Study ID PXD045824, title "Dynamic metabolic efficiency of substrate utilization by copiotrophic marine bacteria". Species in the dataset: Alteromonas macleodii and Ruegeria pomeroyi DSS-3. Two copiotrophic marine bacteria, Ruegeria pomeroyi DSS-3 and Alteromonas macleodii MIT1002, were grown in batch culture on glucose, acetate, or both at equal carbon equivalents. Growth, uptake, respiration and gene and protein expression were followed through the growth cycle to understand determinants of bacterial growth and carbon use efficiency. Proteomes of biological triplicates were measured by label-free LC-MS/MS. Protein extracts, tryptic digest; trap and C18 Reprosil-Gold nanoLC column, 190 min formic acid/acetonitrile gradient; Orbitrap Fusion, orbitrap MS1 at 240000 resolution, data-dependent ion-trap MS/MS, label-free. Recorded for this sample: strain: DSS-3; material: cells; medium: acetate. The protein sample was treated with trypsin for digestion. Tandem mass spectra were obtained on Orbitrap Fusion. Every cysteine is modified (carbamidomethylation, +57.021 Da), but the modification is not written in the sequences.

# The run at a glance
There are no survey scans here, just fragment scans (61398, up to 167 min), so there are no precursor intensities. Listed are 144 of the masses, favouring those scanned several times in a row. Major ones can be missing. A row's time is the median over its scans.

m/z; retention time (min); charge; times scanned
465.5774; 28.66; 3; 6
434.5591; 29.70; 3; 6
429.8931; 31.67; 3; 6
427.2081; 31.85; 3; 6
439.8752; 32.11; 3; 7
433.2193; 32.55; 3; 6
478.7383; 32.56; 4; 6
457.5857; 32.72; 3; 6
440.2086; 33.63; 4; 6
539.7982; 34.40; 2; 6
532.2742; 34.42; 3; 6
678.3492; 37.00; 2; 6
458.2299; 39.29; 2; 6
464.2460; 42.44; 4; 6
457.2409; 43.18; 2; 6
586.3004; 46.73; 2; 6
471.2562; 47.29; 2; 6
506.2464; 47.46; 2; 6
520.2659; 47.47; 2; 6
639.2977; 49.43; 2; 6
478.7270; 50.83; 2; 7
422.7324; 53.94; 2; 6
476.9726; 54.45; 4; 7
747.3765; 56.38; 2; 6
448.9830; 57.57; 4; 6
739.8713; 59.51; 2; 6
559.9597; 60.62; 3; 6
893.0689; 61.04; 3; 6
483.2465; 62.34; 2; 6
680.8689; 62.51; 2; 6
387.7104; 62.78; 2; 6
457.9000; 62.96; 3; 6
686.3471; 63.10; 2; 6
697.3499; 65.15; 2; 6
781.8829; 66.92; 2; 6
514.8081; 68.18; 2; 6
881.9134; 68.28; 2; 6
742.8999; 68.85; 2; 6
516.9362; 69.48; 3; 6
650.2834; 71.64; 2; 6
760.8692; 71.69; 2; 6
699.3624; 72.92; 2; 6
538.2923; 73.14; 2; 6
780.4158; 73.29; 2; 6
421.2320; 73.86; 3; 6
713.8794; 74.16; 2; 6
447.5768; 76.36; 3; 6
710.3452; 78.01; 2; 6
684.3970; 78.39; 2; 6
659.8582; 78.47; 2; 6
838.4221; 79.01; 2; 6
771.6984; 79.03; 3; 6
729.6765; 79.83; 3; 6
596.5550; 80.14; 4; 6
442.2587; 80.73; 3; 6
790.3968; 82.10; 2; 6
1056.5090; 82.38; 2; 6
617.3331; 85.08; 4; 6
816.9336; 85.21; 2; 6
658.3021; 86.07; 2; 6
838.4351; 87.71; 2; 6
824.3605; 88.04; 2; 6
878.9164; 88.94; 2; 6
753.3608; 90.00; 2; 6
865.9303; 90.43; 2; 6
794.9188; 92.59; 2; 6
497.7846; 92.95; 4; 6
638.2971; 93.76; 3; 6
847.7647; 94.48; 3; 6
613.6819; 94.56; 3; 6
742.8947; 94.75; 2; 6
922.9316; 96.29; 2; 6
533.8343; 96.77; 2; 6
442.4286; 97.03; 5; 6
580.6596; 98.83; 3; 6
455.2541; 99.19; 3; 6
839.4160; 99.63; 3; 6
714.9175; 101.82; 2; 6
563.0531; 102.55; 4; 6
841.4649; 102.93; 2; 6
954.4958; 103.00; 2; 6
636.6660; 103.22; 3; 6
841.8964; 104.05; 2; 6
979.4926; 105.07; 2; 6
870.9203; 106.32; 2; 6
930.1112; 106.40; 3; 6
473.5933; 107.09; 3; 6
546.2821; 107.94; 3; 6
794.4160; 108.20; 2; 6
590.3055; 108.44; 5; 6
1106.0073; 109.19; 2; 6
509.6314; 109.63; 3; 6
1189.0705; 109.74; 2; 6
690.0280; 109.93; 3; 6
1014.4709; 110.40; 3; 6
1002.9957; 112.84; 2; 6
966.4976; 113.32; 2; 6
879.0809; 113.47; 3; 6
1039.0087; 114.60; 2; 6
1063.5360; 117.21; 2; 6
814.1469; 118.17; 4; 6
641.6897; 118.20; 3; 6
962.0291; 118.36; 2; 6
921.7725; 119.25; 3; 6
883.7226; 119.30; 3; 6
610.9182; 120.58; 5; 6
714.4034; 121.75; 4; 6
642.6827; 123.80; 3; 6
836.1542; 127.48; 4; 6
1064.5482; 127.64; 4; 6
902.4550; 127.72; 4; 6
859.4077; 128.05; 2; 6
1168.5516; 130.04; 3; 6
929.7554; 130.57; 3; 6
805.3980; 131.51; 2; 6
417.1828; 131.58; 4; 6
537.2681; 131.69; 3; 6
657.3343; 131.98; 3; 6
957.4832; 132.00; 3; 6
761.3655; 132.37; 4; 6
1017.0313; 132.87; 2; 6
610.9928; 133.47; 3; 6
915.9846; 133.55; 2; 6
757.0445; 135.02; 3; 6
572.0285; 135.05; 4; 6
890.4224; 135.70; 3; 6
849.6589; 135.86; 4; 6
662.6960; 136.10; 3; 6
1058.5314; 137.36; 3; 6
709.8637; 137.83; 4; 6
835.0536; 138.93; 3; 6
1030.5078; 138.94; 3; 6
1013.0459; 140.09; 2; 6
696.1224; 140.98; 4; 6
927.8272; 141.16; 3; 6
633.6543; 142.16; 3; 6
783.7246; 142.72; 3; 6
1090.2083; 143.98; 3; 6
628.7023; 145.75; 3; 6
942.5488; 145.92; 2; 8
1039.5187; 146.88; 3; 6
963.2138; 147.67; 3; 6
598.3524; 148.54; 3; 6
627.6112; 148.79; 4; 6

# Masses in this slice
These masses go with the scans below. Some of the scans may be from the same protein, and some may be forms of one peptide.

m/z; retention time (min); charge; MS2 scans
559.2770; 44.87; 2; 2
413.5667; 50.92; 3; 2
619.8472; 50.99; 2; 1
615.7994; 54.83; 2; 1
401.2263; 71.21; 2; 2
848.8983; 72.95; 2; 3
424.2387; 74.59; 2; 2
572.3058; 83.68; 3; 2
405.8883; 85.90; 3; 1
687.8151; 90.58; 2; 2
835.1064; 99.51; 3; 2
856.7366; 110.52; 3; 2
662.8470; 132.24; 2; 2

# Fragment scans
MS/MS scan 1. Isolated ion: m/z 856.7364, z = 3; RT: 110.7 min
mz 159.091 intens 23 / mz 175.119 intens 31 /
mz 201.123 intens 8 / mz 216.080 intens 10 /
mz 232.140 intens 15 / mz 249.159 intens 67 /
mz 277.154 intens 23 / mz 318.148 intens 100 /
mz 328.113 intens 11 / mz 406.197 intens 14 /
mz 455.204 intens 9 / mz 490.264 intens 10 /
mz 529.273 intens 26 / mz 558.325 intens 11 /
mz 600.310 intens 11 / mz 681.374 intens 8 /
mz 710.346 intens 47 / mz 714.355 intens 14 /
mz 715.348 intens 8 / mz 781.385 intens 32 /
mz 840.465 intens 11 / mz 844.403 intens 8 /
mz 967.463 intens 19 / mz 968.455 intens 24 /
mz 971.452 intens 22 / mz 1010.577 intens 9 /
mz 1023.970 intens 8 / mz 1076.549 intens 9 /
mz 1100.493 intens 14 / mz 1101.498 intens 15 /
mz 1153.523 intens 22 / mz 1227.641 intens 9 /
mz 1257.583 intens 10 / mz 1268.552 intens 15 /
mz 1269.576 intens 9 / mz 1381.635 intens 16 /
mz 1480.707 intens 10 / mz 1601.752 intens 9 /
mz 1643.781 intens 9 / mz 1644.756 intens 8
Peaks accounted for: imm W (159.091); y1 (175.119); internal TV (201.123); a2 (249.159); b2 (277.154); b3 (406.197); internal PGHY (455.204); y4 (490.264); y6 (710.346); y7 (781.385); y8 (967.463); y18-NH3^2 (1023.970); y10 (1153.523); y11 (1268.552); y12 (1381.635); y13 (1480.707); b14 (1601.752); y14 (1643.781)
Proposed peptide: YIEVEPGHYVLDGEWAGYTVDR - 99%

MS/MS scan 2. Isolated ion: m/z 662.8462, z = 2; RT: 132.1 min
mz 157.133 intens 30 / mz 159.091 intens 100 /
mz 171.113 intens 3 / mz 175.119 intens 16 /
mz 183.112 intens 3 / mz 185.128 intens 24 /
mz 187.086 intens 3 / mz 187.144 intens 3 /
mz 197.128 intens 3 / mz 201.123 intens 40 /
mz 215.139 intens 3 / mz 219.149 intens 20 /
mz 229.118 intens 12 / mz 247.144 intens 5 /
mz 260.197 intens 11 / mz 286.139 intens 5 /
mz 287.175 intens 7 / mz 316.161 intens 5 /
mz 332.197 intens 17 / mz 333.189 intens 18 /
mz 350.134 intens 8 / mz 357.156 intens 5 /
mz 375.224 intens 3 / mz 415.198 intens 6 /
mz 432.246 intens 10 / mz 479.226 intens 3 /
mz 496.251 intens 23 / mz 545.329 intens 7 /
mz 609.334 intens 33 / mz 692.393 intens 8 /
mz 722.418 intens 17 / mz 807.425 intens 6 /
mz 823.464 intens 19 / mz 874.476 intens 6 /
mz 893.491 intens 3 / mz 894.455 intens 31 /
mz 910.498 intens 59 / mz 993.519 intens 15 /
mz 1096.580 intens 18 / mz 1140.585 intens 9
Peaks accounted for: imm W (159.091); y1 (175.119); internal TI-CO (187.144); internal TI-H2O (197.128); a2 (201.123); internal TI (215.139); b2 (229.118); y3-NH3 (316.161); y3 (333.189); b3 (415.198); y4-NH3 (479.226); y4 (496.251); y5 (609.334); y6 (722.418); y7 (823.464); y8 (910.498); y9 (1096.580)
Proposed peptide: DLWSTILYGTR - 99%
Looks chimeric with: ALFVSDFLGDLK [z=2] - b2 (185.128); y2 (260.197); b3 (332.197); y3 (375.224); y4 (432.246); y5 (545.329); y6 (692.393); y7 (807.425); y8 (894.455); y9 (993.519); y10 (1140.585)

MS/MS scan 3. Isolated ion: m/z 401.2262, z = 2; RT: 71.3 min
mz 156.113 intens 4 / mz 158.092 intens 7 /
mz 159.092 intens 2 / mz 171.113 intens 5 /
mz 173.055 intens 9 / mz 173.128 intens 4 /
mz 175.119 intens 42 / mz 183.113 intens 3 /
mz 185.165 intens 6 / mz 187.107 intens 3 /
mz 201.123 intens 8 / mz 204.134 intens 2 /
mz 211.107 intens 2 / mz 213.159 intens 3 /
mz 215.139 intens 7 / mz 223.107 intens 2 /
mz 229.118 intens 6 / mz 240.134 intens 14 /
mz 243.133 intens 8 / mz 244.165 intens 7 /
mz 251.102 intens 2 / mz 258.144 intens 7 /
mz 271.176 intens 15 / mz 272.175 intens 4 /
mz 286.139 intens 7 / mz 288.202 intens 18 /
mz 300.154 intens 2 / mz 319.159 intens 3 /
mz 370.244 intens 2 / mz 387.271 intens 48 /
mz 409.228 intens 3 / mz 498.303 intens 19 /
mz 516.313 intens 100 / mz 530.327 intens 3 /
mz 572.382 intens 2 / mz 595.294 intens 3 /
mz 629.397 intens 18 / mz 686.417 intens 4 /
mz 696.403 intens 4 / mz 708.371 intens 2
Peaks accounted for: y1-NH3 (158.092); internal GL (171.113); b2 (173.055); y1 (175.119); internal VL-CO (185.165); internal EV-CO (201.123); internal EV-H2O (211.107); internal VL (213.159); internal LE-CO (215.139); internal EV (229.118); internal LE (243.133); a3 (258.144); y2-NH3 (271.176); b3 (286.139); y2 (288.202); internal GLE (300.154); y3-NH3 (370.244); y3 (387.271); y4-H2O (498.303); y4 (516.313); y5 (629.397); y6 (686.417)
Proposed peptide: DGLEVLR - 99%

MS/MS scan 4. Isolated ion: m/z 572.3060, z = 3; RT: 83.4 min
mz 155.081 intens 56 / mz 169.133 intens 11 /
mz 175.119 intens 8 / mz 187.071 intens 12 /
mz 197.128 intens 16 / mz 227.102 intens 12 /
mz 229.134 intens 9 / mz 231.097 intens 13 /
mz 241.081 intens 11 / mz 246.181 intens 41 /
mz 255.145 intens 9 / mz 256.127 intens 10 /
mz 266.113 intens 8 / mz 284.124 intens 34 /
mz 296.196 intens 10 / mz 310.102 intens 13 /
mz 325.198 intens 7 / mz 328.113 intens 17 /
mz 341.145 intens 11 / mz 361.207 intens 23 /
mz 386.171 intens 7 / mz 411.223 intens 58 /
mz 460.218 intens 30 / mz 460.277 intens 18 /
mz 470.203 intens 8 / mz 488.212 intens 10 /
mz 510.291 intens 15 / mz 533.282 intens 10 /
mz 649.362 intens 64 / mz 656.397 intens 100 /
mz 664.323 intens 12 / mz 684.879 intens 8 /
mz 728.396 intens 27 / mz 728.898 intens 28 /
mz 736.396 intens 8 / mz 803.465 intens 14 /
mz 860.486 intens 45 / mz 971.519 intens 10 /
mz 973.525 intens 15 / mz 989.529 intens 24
Peaks accounted for: no assignments
Proposed peptide: unidentified
Part of the spectrum fits: GPEGFPVVDVK [z=2] - b2 (155.081); y2 (246.181); b3 (284.124); b4 (341.145); y3 (361.207); y4 (460.277); b5 (488.212); y6 (656.397); y7 (803.465); y8 (860.486); y9 (989.529)

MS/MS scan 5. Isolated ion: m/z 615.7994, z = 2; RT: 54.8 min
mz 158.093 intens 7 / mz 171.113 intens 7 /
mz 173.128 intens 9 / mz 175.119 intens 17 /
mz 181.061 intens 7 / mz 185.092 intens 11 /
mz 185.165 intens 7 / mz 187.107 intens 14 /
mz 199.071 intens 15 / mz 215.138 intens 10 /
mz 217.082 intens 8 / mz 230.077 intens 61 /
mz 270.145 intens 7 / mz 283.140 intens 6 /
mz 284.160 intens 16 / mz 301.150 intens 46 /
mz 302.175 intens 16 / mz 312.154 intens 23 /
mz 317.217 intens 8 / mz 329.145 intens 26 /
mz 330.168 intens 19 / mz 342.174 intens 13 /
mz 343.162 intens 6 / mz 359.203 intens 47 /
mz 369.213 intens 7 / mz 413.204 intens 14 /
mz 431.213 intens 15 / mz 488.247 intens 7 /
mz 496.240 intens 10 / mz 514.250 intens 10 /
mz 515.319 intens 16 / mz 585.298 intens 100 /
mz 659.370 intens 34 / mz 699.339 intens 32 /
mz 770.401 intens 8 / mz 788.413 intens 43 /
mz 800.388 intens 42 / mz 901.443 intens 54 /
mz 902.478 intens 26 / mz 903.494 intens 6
Peaks accounted for: y1-NH3 (158.093); y1 (175.119); internal PS (185.092); b2-H2O (199.071); internal LT (215.138); b2 (217.082); a3 (302.175); b3-H2O (312.154); b3 (330.168); y3-NH3 (342.174); y3 (359.203); b4-H2O (413.204); b4 (431.213); y4 (488.247); b5-H2O (514.250); y5 (585.298); y6 (699.339); y7 (800.388); y8 (901.443)
Proposed peptide: [+42.0106]-SSLTTNPEPSR - 99%
Looks chimeric with: GGDVIEGSPTAVK [z=2] - b3 (230.077); y3 (317.217); b4 (329.145); y5 (515.319); y7 (659.370); y8 (788.413)

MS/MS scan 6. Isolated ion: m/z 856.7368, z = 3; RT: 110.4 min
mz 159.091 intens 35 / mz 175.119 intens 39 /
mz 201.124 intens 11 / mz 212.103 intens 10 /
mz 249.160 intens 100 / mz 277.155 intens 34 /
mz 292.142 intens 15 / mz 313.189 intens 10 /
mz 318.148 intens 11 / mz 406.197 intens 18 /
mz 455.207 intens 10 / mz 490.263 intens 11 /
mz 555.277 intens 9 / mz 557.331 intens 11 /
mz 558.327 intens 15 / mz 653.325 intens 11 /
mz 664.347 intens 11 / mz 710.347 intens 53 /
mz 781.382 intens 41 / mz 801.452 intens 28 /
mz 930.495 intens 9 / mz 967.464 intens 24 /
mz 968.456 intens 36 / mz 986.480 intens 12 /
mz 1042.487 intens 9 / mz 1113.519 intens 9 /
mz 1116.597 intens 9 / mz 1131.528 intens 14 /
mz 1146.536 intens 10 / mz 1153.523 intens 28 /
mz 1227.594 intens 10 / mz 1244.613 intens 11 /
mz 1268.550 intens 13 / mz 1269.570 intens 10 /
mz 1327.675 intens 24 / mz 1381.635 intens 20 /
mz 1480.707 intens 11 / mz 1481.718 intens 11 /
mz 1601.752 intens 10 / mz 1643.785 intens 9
Same precursor as scan 1 and at about the same time. Recurring here: scan 1's y6, y7, y8, y10, y11, y12, y13 and y14.
Peaks accounted for: imm W (159.091); y1 (175.119); internal TV (201.124); a2 (249.160); b2 (277.155); internal PGH (292.142); b3 (406.197); internal PGHY (455.207); y4 (490.263); y5 (653.325); y6 (710.347); y7 (781.382); y8 (967.464); y20^2 (1146.536); y10 (1153.523); y11 (1268.550); y12 (1381.635); y13 (1480.707); y13 M+1 (1481.718); b14 (1601.752); y14 (1643.785)
Proposed peptide: YIEVEPGHYVLDGEWAGYTVDR - 99%

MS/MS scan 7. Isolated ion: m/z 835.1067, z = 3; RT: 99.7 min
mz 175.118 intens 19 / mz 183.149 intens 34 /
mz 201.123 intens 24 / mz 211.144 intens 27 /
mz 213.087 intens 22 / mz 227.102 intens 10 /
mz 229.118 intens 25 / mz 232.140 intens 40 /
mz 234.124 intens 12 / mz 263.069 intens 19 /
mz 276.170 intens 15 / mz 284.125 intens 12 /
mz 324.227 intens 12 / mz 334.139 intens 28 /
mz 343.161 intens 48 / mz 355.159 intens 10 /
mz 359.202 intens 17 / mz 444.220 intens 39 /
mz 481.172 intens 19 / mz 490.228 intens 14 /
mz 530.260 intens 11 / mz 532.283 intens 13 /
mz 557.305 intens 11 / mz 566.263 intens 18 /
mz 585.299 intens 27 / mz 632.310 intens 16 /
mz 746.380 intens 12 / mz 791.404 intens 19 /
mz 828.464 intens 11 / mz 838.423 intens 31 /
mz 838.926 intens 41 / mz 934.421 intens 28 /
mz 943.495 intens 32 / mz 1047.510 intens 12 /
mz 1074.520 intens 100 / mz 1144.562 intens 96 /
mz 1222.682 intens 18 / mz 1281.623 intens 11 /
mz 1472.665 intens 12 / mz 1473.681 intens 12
Peaks accounted for: y1 (175.118); internal PI-CO (183.149); a2 (201.123); internal PI (211.144); internal EP (227.102); b2 (229.118); internal FK (276.170); b3 (343.161); y3 (359.202); b4 (490.228); internal PSPIH (532.283); y5 (585.299); y11-H2O^2 (632.310); y13^2 (746.380); b7 (828.464); y15^2 (838.423); y15^2 M+1 (838.926); y8 (934.421); y17^2 (943.495); y9 (1047.510); y10 (1144.562); b11 (1222.682); y11 (1281.623)
Proposed peptide: DLNFKPIPSPIHPIGYEPEPSR - 99%

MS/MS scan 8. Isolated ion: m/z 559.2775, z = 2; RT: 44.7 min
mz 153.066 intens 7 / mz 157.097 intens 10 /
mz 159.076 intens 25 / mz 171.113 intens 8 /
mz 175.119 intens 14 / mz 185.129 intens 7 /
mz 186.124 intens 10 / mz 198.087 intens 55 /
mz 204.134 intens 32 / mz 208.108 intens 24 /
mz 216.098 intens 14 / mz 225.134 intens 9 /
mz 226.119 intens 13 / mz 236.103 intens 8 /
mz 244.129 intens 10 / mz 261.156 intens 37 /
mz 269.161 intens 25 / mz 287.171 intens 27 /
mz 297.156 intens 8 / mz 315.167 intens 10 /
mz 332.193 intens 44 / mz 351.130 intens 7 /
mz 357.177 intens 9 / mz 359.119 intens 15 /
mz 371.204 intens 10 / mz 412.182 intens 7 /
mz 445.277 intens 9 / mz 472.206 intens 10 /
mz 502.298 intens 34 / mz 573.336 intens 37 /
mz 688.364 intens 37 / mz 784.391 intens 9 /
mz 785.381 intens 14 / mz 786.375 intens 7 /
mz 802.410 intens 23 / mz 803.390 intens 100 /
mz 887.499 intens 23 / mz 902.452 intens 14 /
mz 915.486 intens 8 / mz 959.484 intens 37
Peaks accounted for: internal GV (157.097); b2 (159.076); internal GL (171.113); internal LA (185.129); b3-H2O (198.087); b3 (216.098); y2-NH3 (244.129); y2 (261.156); y6^2 (287.171); b4-H2O (297.156); b4 (315.167); y3 (332.193); internal DAGL (357.177); internal DDAG (359.119); b5-H2O (412.182); y4 (445.277); y5 (502.298); y6 (573.336); y7 (688.364); y8-H2O (785.381); y8 (803.390); y9 (902.452); y10 (959.484)
Proposed peptide: GTGVDDAGLANK - 99%

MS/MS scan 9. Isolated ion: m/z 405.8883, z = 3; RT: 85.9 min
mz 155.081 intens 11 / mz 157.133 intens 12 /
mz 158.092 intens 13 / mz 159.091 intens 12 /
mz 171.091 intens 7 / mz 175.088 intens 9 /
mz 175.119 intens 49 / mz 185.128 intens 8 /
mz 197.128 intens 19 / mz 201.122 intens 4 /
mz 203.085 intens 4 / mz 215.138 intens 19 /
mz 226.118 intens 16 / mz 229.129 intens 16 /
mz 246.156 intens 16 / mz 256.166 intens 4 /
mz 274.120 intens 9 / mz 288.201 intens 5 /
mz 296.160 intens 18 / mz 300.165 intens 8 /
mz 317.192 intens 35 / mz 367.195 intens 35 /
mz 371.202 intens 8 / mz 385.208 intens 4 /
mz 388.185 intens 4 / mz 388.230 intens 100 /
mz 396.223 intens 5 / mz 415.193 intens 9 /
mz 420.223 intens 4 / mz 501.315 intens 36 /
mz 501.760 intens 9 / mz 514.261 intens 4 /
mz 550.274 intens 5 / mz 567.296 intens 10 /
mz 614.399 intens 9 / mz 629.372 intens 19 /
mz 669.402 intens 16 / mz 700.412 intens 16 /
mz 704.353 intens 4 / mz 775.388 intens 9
Peaks accounted for: internal IA-CO (157.133); y1-NH3 (158.092); internal AM-CO (175.088); y1 (175.119); internal IA (185.128); internal AM (203.085); a2 (215.138); y2-NH3 (229.129); y2 (246.156); internal IAA (256.166); internal AAM (274.120); b3-H2O (296.160); y3-NH3 (300.165); y3 (317.192); b4-H2O (367.195); y4-NH3 (371.202); b4 (385.208); y4 (388.230); y5 (501.315); y7 (629.372); y8 (700.412)
Proposed peptide: EIAAMAGAIAAAR - 99%
Looks chimeric with: LPGAVAHFSWK [z=3] - y3 (420.223); y4 (567.296); y5 (704.353); y6 (775.388)

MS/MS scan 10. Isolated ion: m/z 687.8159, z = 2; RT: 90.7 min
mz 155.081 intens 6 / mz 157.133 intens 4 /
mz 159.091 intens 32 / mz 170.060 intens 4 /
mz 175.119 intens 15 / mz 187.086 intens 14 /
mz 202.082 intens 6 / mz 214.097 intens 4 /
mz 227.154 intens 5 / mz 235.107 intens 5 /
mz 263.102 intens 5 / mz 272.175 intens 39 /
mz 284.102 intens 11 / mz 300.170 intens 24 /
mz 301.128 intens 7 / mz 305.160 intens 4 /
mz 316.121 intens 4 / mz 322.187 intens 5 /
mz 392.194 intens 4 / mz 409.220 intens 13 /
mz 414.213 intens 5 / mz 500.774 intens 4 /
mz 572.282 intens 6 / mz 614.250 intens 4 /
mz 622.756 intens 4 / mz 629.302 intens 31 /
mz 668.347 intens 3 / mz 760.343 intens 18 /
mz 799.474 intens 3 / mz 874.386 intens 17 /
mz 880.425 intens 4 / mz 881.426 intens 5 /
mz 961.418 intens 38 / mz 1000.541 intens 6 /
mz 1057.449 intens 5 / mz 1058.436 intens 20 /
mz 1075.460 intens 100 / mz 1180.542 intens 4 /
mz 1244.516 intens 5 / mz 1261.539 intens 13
Peaks accounted for: imm W (159.091); y1 (175.119); internal NS (202.082); internal SF (235.107); a2 (272.175); b2 (300.170); internal WN (301.128); y2-NH3 (305.160); y2 (322.187); y3-NH3 (392.194); y3 (409.220); b3 (414.213); y4 (572.282); y10-NH3^2 (622.756); y5 (629.302); y6 (760.343); y7 (874.386); y8 (961.418); y9-H2O (1057.449); y9-NH3 (1058.436); y9 (1075.460); y10-NH3 (1244.516); y10 (1261.539)
Proposed peptide: IWNSNMGYSFR - 99%

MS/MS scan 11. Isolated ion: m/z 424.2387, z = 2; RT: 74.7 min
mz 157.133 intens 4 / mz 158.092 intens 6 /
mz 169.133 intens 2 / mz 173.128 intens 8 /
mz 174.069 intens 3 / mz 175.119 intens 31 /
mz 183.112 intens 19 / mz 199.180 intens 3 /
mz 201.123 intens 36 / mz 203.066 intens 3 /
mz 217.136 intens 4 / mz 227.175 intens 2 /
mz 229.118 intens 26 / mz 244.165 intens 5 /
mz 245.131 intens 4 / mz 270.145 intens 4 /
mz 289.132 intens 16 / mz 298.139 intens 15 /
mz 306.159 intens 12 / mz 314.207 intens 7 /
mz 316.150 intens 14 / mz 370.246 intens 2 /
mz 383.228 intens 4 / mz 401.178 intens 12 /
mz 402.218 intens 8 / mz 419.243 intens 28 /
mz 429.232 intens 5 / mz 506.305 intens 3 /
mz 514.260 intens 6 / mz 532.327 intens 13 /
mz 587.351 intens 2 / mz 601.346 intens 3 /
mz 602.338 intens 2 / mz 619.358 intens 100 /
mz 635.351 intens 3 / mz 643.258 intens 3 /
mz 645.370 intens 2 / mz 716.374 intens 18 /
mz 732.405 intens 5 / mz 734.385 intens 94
Peaks accounted for: y1-NH3 (158.092); y1 (175.119); internal LL-CO (199.180); a2 (201.123); internal DS (203.066); internal LM-CO (217.136); internal LL (227.175); b2 (229.118); internal LM (245.131); y2-NH3 (289.132); b3-H2O (298.139); y2 (306.159); internal SLL (314.207); b3 (316.150); y3-NH3 (402.218); y3 (419.243); b4 (429.232); y4 (532.327); y5-H2O (601.346); y5 (619.358); y6-H2O (716.374); y6 (734.385)
Proposed peptide: IDSLLMR - 99%

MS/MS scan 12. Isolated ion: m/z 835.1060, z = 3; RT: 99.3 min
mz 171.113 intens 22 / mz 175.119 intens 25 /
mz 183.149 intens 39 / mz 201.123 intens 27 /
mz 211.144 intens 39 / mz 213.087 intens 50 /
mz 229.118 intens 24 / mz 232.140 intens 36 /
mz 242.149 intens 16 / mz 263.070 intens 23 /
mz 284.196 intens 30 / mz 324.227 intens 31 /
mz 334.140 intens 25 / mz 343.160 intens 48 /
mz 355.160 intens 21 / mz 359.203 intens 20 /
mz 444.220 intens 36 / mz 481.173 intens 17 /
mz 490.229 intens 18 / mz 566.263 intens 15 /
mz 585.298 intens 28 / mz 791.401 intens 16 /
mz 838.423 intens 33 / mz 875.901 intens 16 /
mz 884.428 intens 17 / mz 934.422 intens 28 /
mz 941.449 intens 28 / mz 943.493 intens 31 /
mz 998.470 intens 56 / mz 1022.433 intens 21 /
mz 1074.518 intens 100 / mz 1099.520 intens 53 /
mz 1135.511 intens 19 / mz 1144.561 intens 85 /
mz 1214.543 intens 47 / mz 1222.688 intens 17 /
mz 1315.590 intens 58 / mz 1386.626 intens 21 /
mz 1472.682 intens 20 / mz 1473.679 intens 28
The same precursor as scan 7 and at about the same time. Shared peaks include that scan's b11, y1, y3, y5, y8, y10, y15^2 and y17^2.
Peaks accounted for: y1 (175.119); a2 (201.123); b2 (229.118); b3 (343.160); y3 (359.203); b4 (490.229); y5 (585.298); y15^2 (838.423); y8 (934.422); y17^2 (943.493); y10 (1144.561); b11 (1222.688)
Proposed peptide: DLNFKPIPSPIHPIGYEPEPSR - 99%

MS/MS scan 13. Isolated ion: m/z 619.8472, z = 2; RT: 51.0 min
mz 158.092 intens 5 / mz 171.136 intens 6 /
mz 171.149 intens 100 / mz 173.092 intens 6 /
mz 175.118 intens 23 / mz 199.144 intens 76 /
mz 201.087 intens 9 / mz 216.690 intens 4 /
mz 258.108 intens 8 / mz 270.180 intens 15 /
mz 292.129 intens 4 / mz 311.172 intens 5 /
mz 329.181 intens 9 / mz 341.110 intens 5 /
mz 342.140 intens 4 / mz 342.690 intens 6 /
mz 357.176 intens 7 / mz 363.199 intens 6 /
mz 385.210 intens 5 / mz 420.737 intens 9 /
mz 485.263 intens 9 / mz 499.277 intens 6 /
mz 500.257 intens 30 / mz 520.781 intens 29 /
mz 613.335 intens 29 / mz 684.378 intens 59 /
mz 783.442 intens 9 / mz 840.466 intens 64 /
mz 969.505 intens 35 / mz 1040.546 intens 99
Peaks accounted for: y1-NH3 (158.092); a2 (171.149); internal AE-CO (173.092); y1 (175.118); b2 (199.144); internal AE (201.087); internal AEG (258.108); b3 (270.180); y6^2 (342.690); internal VAEG (357.176); y3 (363.199); y8^2 (420.737); y9^2 (485.263); y4 (500.257); y10^2 (520.781); y5 (613.335); y6 (684.378); y7 (783.442); y8 (840.466); y9 (969.505); y10 (1040.546)
Proposed peptide: VVAEGVALHTSR - 99%

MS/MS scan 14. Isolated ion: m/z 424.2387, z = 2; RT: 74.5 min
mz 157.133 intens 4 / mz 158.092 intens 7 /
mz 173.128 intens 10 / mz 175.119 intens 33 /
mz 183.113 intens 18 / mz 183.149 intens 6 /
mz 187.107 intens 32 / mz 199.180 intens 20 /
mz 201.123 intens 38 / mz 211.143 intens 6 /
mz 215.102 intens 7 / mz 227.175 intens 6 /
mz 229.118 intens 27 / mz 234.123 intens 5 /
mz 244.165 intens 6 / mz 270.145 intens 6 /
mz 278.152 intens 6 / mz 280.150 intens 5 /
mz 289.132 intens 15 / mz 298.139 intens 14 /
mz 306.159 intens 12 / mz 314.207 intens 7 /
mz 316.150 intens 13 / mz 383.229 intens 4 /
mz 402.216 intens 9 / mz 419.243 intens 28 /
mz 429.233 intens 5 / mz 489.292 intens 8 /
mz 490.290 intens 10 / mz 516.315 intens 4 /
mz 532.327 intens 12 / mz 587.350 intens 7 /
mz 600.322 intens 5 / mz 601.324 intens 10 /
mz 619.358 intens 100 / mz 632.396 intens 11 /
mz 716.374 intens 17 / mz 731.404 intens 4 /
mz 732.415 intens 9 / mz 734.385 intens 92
Same precursor as scan 11 and at about the same time. Shared peaks include scan 11's b3, b4, y1, y2, y3, y4, y5 and y6.
Peaks accounted for: y1-NH3 (158.092); y1 (175.119); internal LL-CO (199.180); a2 (201.123); internal LL (227.175); b2 (229.118); y2-NH3 (289.132); b3-H2O (298.139); y2 (306.159); internal SLL (314.207); b3 (316.150); y3-NH3 (402.216); y3 (419.243); b4 (429.233); y4 (532.327); y5 (619.358); y6-H2O (716.374); y6 (734.385)
Proposed peptide: IDSLLMR - 99%

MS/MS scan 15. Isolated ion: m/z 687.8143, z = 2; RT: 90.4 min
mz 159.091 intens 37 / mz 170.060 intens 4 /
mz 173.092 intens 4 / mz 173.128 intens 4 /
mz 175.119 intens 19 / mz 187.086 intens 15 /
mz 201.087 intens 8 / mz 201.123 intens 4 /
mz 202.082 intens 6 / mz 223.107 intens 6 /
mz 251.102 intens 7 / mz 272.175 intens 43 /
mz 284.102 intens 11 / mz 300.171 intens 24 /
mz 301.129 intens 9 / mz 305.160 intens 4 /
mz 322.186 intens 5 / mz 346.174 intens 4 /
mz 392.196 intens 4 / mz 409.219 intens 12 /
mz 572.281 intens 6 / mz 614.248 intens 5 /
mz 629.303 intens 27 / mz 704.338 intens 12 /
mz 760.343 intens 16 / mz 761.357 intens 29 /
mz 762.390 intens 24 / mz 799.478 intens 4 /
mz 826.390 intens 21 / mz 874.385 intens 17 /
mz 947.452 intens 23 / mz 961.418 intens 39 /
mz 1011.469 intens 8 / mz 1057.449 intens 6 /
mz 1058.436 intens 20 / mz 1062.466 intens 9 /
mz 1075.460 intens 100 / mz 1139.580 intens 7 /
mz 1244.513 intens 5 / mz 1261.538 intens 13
Same precursor as scan 10 and at about the same time. Recurring here: scan 10's y3, y4, y5, y6, y7, y8, y9 and y10.
Peaks accounted for: imm W (159.091); y1 (175.119); internal NS (202.082); internal YS-CO (223.107); internal YS (251.102); a2 (272.175); b2 (300.171); internal WN (301.129); y2-NH3 (305.160); y2 (322.186); y3-NH3 (392.196); y3 (409.219); y4 (572.281); y5 (629.303); y6 (760.343); y7 (874.385); y8 (961.418); y9-H2O (1057.449); y9-NH3 (1058.436); y9 (1075.460); y10-NH3 (1244.513); y10 (1261.538)
Proposed peptide: IWNSNMGYSFR - 99%

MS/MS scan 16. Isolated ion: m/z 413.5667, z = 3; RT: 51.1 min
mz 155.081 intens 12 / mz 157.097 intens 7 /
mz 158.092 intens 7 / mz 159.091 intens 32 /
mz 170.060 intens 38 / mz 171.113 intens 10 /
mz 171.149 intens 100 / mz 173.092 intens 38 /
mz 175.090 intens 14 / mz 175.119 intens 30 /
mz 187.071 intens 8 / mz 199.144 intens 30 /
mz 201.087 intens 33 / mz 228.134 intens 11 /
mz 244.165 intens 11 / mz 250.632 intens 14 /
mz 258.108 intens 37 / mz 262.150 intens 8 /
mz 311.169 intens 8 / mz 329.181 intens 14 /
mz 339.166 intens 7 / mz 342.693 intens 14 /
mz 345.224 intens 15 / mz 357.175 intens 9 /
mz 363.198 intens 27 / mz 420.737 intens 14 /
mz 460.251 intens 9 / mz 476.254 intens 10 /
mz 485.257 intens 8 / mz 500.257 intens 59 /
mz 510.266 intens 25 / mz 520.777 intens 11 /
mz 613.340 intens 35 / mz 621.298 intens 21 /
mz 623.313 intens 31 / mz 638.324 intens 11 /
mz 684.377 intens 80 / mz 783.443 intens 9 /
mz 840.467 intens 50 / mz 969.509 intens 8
The same neutral mass as scan 13, in a different charge state and at about the same time. Shared peaks include that scan's y6, y6^2, y7, y8, y8^2, y9, y9^2 and y10^2.
Peaks accounted for: internal GV (157.097); y1-NH3 (158.092); internal VA (171.113); a2 (171.149); internal AE-CO (173.092); y1 (175.119); internal EG (187.071); b2 (199.144); internal AE (201.087); internal GVA (228.134); y4^2 (250.632); internal AEG (258.108); y2 (262.150); y6^2 (342.693); internal VAEG (357.175); y3 (363.198); y8^2 (420.737); y9-H2O^2 (476.254); y9^2 (485.257); y4 (500.257); y10^2 (520.777); y5 (613.340); y6 (684.377); y7 (783.443); y8 (840.467); y9 (969.509)
Proposed peptide: VVAEGVALHTSR - 99%

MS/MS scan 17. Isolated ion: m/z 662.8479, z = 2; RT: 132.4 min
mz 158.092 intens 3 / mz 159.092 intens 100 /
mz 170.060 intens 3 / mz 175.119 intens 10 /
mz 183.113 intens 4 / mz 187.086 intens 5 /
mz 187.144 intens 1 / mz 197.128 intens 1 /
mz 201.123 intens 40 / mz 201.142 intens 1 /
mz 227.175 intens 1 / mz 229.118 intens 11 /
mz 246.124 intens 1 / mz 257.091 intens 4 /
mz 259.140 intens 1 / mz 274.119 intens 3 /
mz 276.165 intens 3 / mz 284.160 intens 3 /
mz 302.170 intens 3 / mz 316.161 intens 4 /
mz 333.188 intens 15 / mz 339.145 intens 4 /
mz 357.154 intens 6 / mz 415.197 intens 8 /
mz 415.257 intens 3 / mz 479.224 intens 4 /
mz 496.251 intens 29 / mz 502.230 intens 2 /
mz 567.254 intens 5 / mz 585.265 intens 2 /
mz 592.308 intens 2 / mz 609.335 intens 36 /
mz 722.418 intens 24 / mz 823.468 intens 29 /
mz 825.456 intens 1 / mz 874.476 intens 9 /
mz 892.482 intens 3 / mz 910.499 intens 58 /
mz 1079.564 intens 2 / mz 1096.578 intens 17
The same precursor as scan 2 and at about the same time. The peaks in common include that scan's y1, y3, y4, y5, y6, y7, y8 and y9.
Peaks accounted for: y1-NH3 (158.092); imm W (159.092); y1 (175.119); a2 (201.123); internal IL (227.175); b2 (229.118); internal WS-CO (246.124); y2-NH3 (259.140); internal WS (274.119); y2 (276.165); internal STI-H2O (284.160); internal STI (302.170); y3-NH3 (316.161); y3 (333.188); b3 (415.197); internal STIL (415.257); y4-NH3 (479.224); y4 (496.251); b4 (502.230); b5-H2O (585.265); y5-NH3 (592.308); y5 (609.335); y6 (722.418); y7 (823.468); y8-H2O (892.482); y8 (910.499); y9 (1096.578)
Proposed peptide: DLWSTILYGTR - 99%

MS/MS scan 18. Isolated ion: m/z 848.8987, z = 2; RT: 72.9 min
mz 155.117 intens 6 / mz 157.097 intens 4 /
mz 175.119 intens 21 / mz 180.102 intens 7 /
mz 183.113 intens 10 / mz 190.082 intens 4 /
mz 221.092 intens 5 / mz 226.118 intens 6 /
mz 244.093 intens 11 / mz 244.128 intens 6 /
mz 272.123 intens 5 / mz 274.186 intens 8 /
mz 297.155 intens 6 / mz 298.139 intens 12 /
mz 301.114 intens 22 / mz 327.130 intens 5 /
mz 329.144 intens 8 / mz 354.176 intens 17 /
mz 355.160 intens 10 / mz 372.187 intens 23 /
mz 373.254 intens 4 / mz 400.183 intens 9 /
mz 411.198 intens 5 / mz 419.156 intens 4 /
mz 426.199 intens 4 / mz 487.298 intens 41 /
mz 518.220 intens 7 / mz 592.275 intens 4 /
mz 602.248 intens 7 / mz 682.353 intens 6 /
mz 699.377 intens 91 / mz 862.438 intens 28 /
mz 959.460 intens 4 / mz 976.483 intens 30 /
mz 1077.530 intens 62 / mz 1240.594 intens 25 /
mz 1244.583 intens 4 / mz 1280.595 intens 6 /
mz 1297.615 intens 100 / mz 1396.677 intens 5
Peaks accounted for: no assignments
Proposed peptide: unknown

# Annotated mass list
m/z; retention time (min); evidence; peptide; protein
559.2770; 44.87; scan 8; GTGVDDAGLANK; cobT
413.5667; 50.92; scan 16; VVAEGVALHTSR; cobT
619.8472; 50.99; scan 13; VVAEGVALHTSR; cobT
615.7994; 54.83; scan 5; [+42.0106]-SSLTTNPEPSR; Oligopeptide/dipeptide ABC transporter, permease protein (Q5LLY9)
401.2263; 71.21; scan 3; DGLEVLR; cobT
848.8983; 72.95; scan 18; unlabelled; -
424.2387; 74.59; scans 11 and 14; IDSLLMR; Oligopeptide/dipeptide ABC transporter, permease protein (Q5LLY9)
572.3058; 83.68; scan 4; unlabelled; -
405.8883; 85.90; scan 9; EIAAMAGAIAAAR; cobT
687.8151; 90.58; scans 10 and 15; IWNSNMGYSFR; Oligopeptide/dipeptide ABC transporter, permease protein (Q5LLY9)
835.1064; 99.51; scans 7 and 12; DLNFKPIPSPIHPIGYEPEPSR; Glutathione import ATP-binding protein GsiA (Q5LPN5)
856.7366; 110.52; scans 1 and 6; YIEVEPGHYVLDGEWAGYTVDR; Glutathione import ATP-binding protein GsiA (Q5LPN5)
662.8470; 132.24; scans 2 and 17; DLWSTILYGTR; Oligopeptide/dipeptide ABC transporter, permease protein (Q5LLY9)

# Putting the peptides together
- Scans 1, 6, 7 and 12: 2 peptides of Glutathione import ATP-binding protein GsiA (SPO2813, Q5LPN5). These scans cover residues 568-611 of its 621 residues.
- Scans 2, 5, 10, 11, 14, 15 and 17: 4 peptides of Oligopeptide/dipeptide ABC transporter, permease protein (SPO3776, Q5LLY9). These scans cover residues 2-12, 16-26, 91-101 and 132-138 of its 314 residues.
- Scans 3, 8, 9, 13 and 16: 4 peptides of Nicotinate-nucleotide--dimethylbenzimidazole phosphoribosyltransferase (cobT, Q5LTJ1). These scans cover residues 191-202, 205-223 and 229-241 of its 336 residues.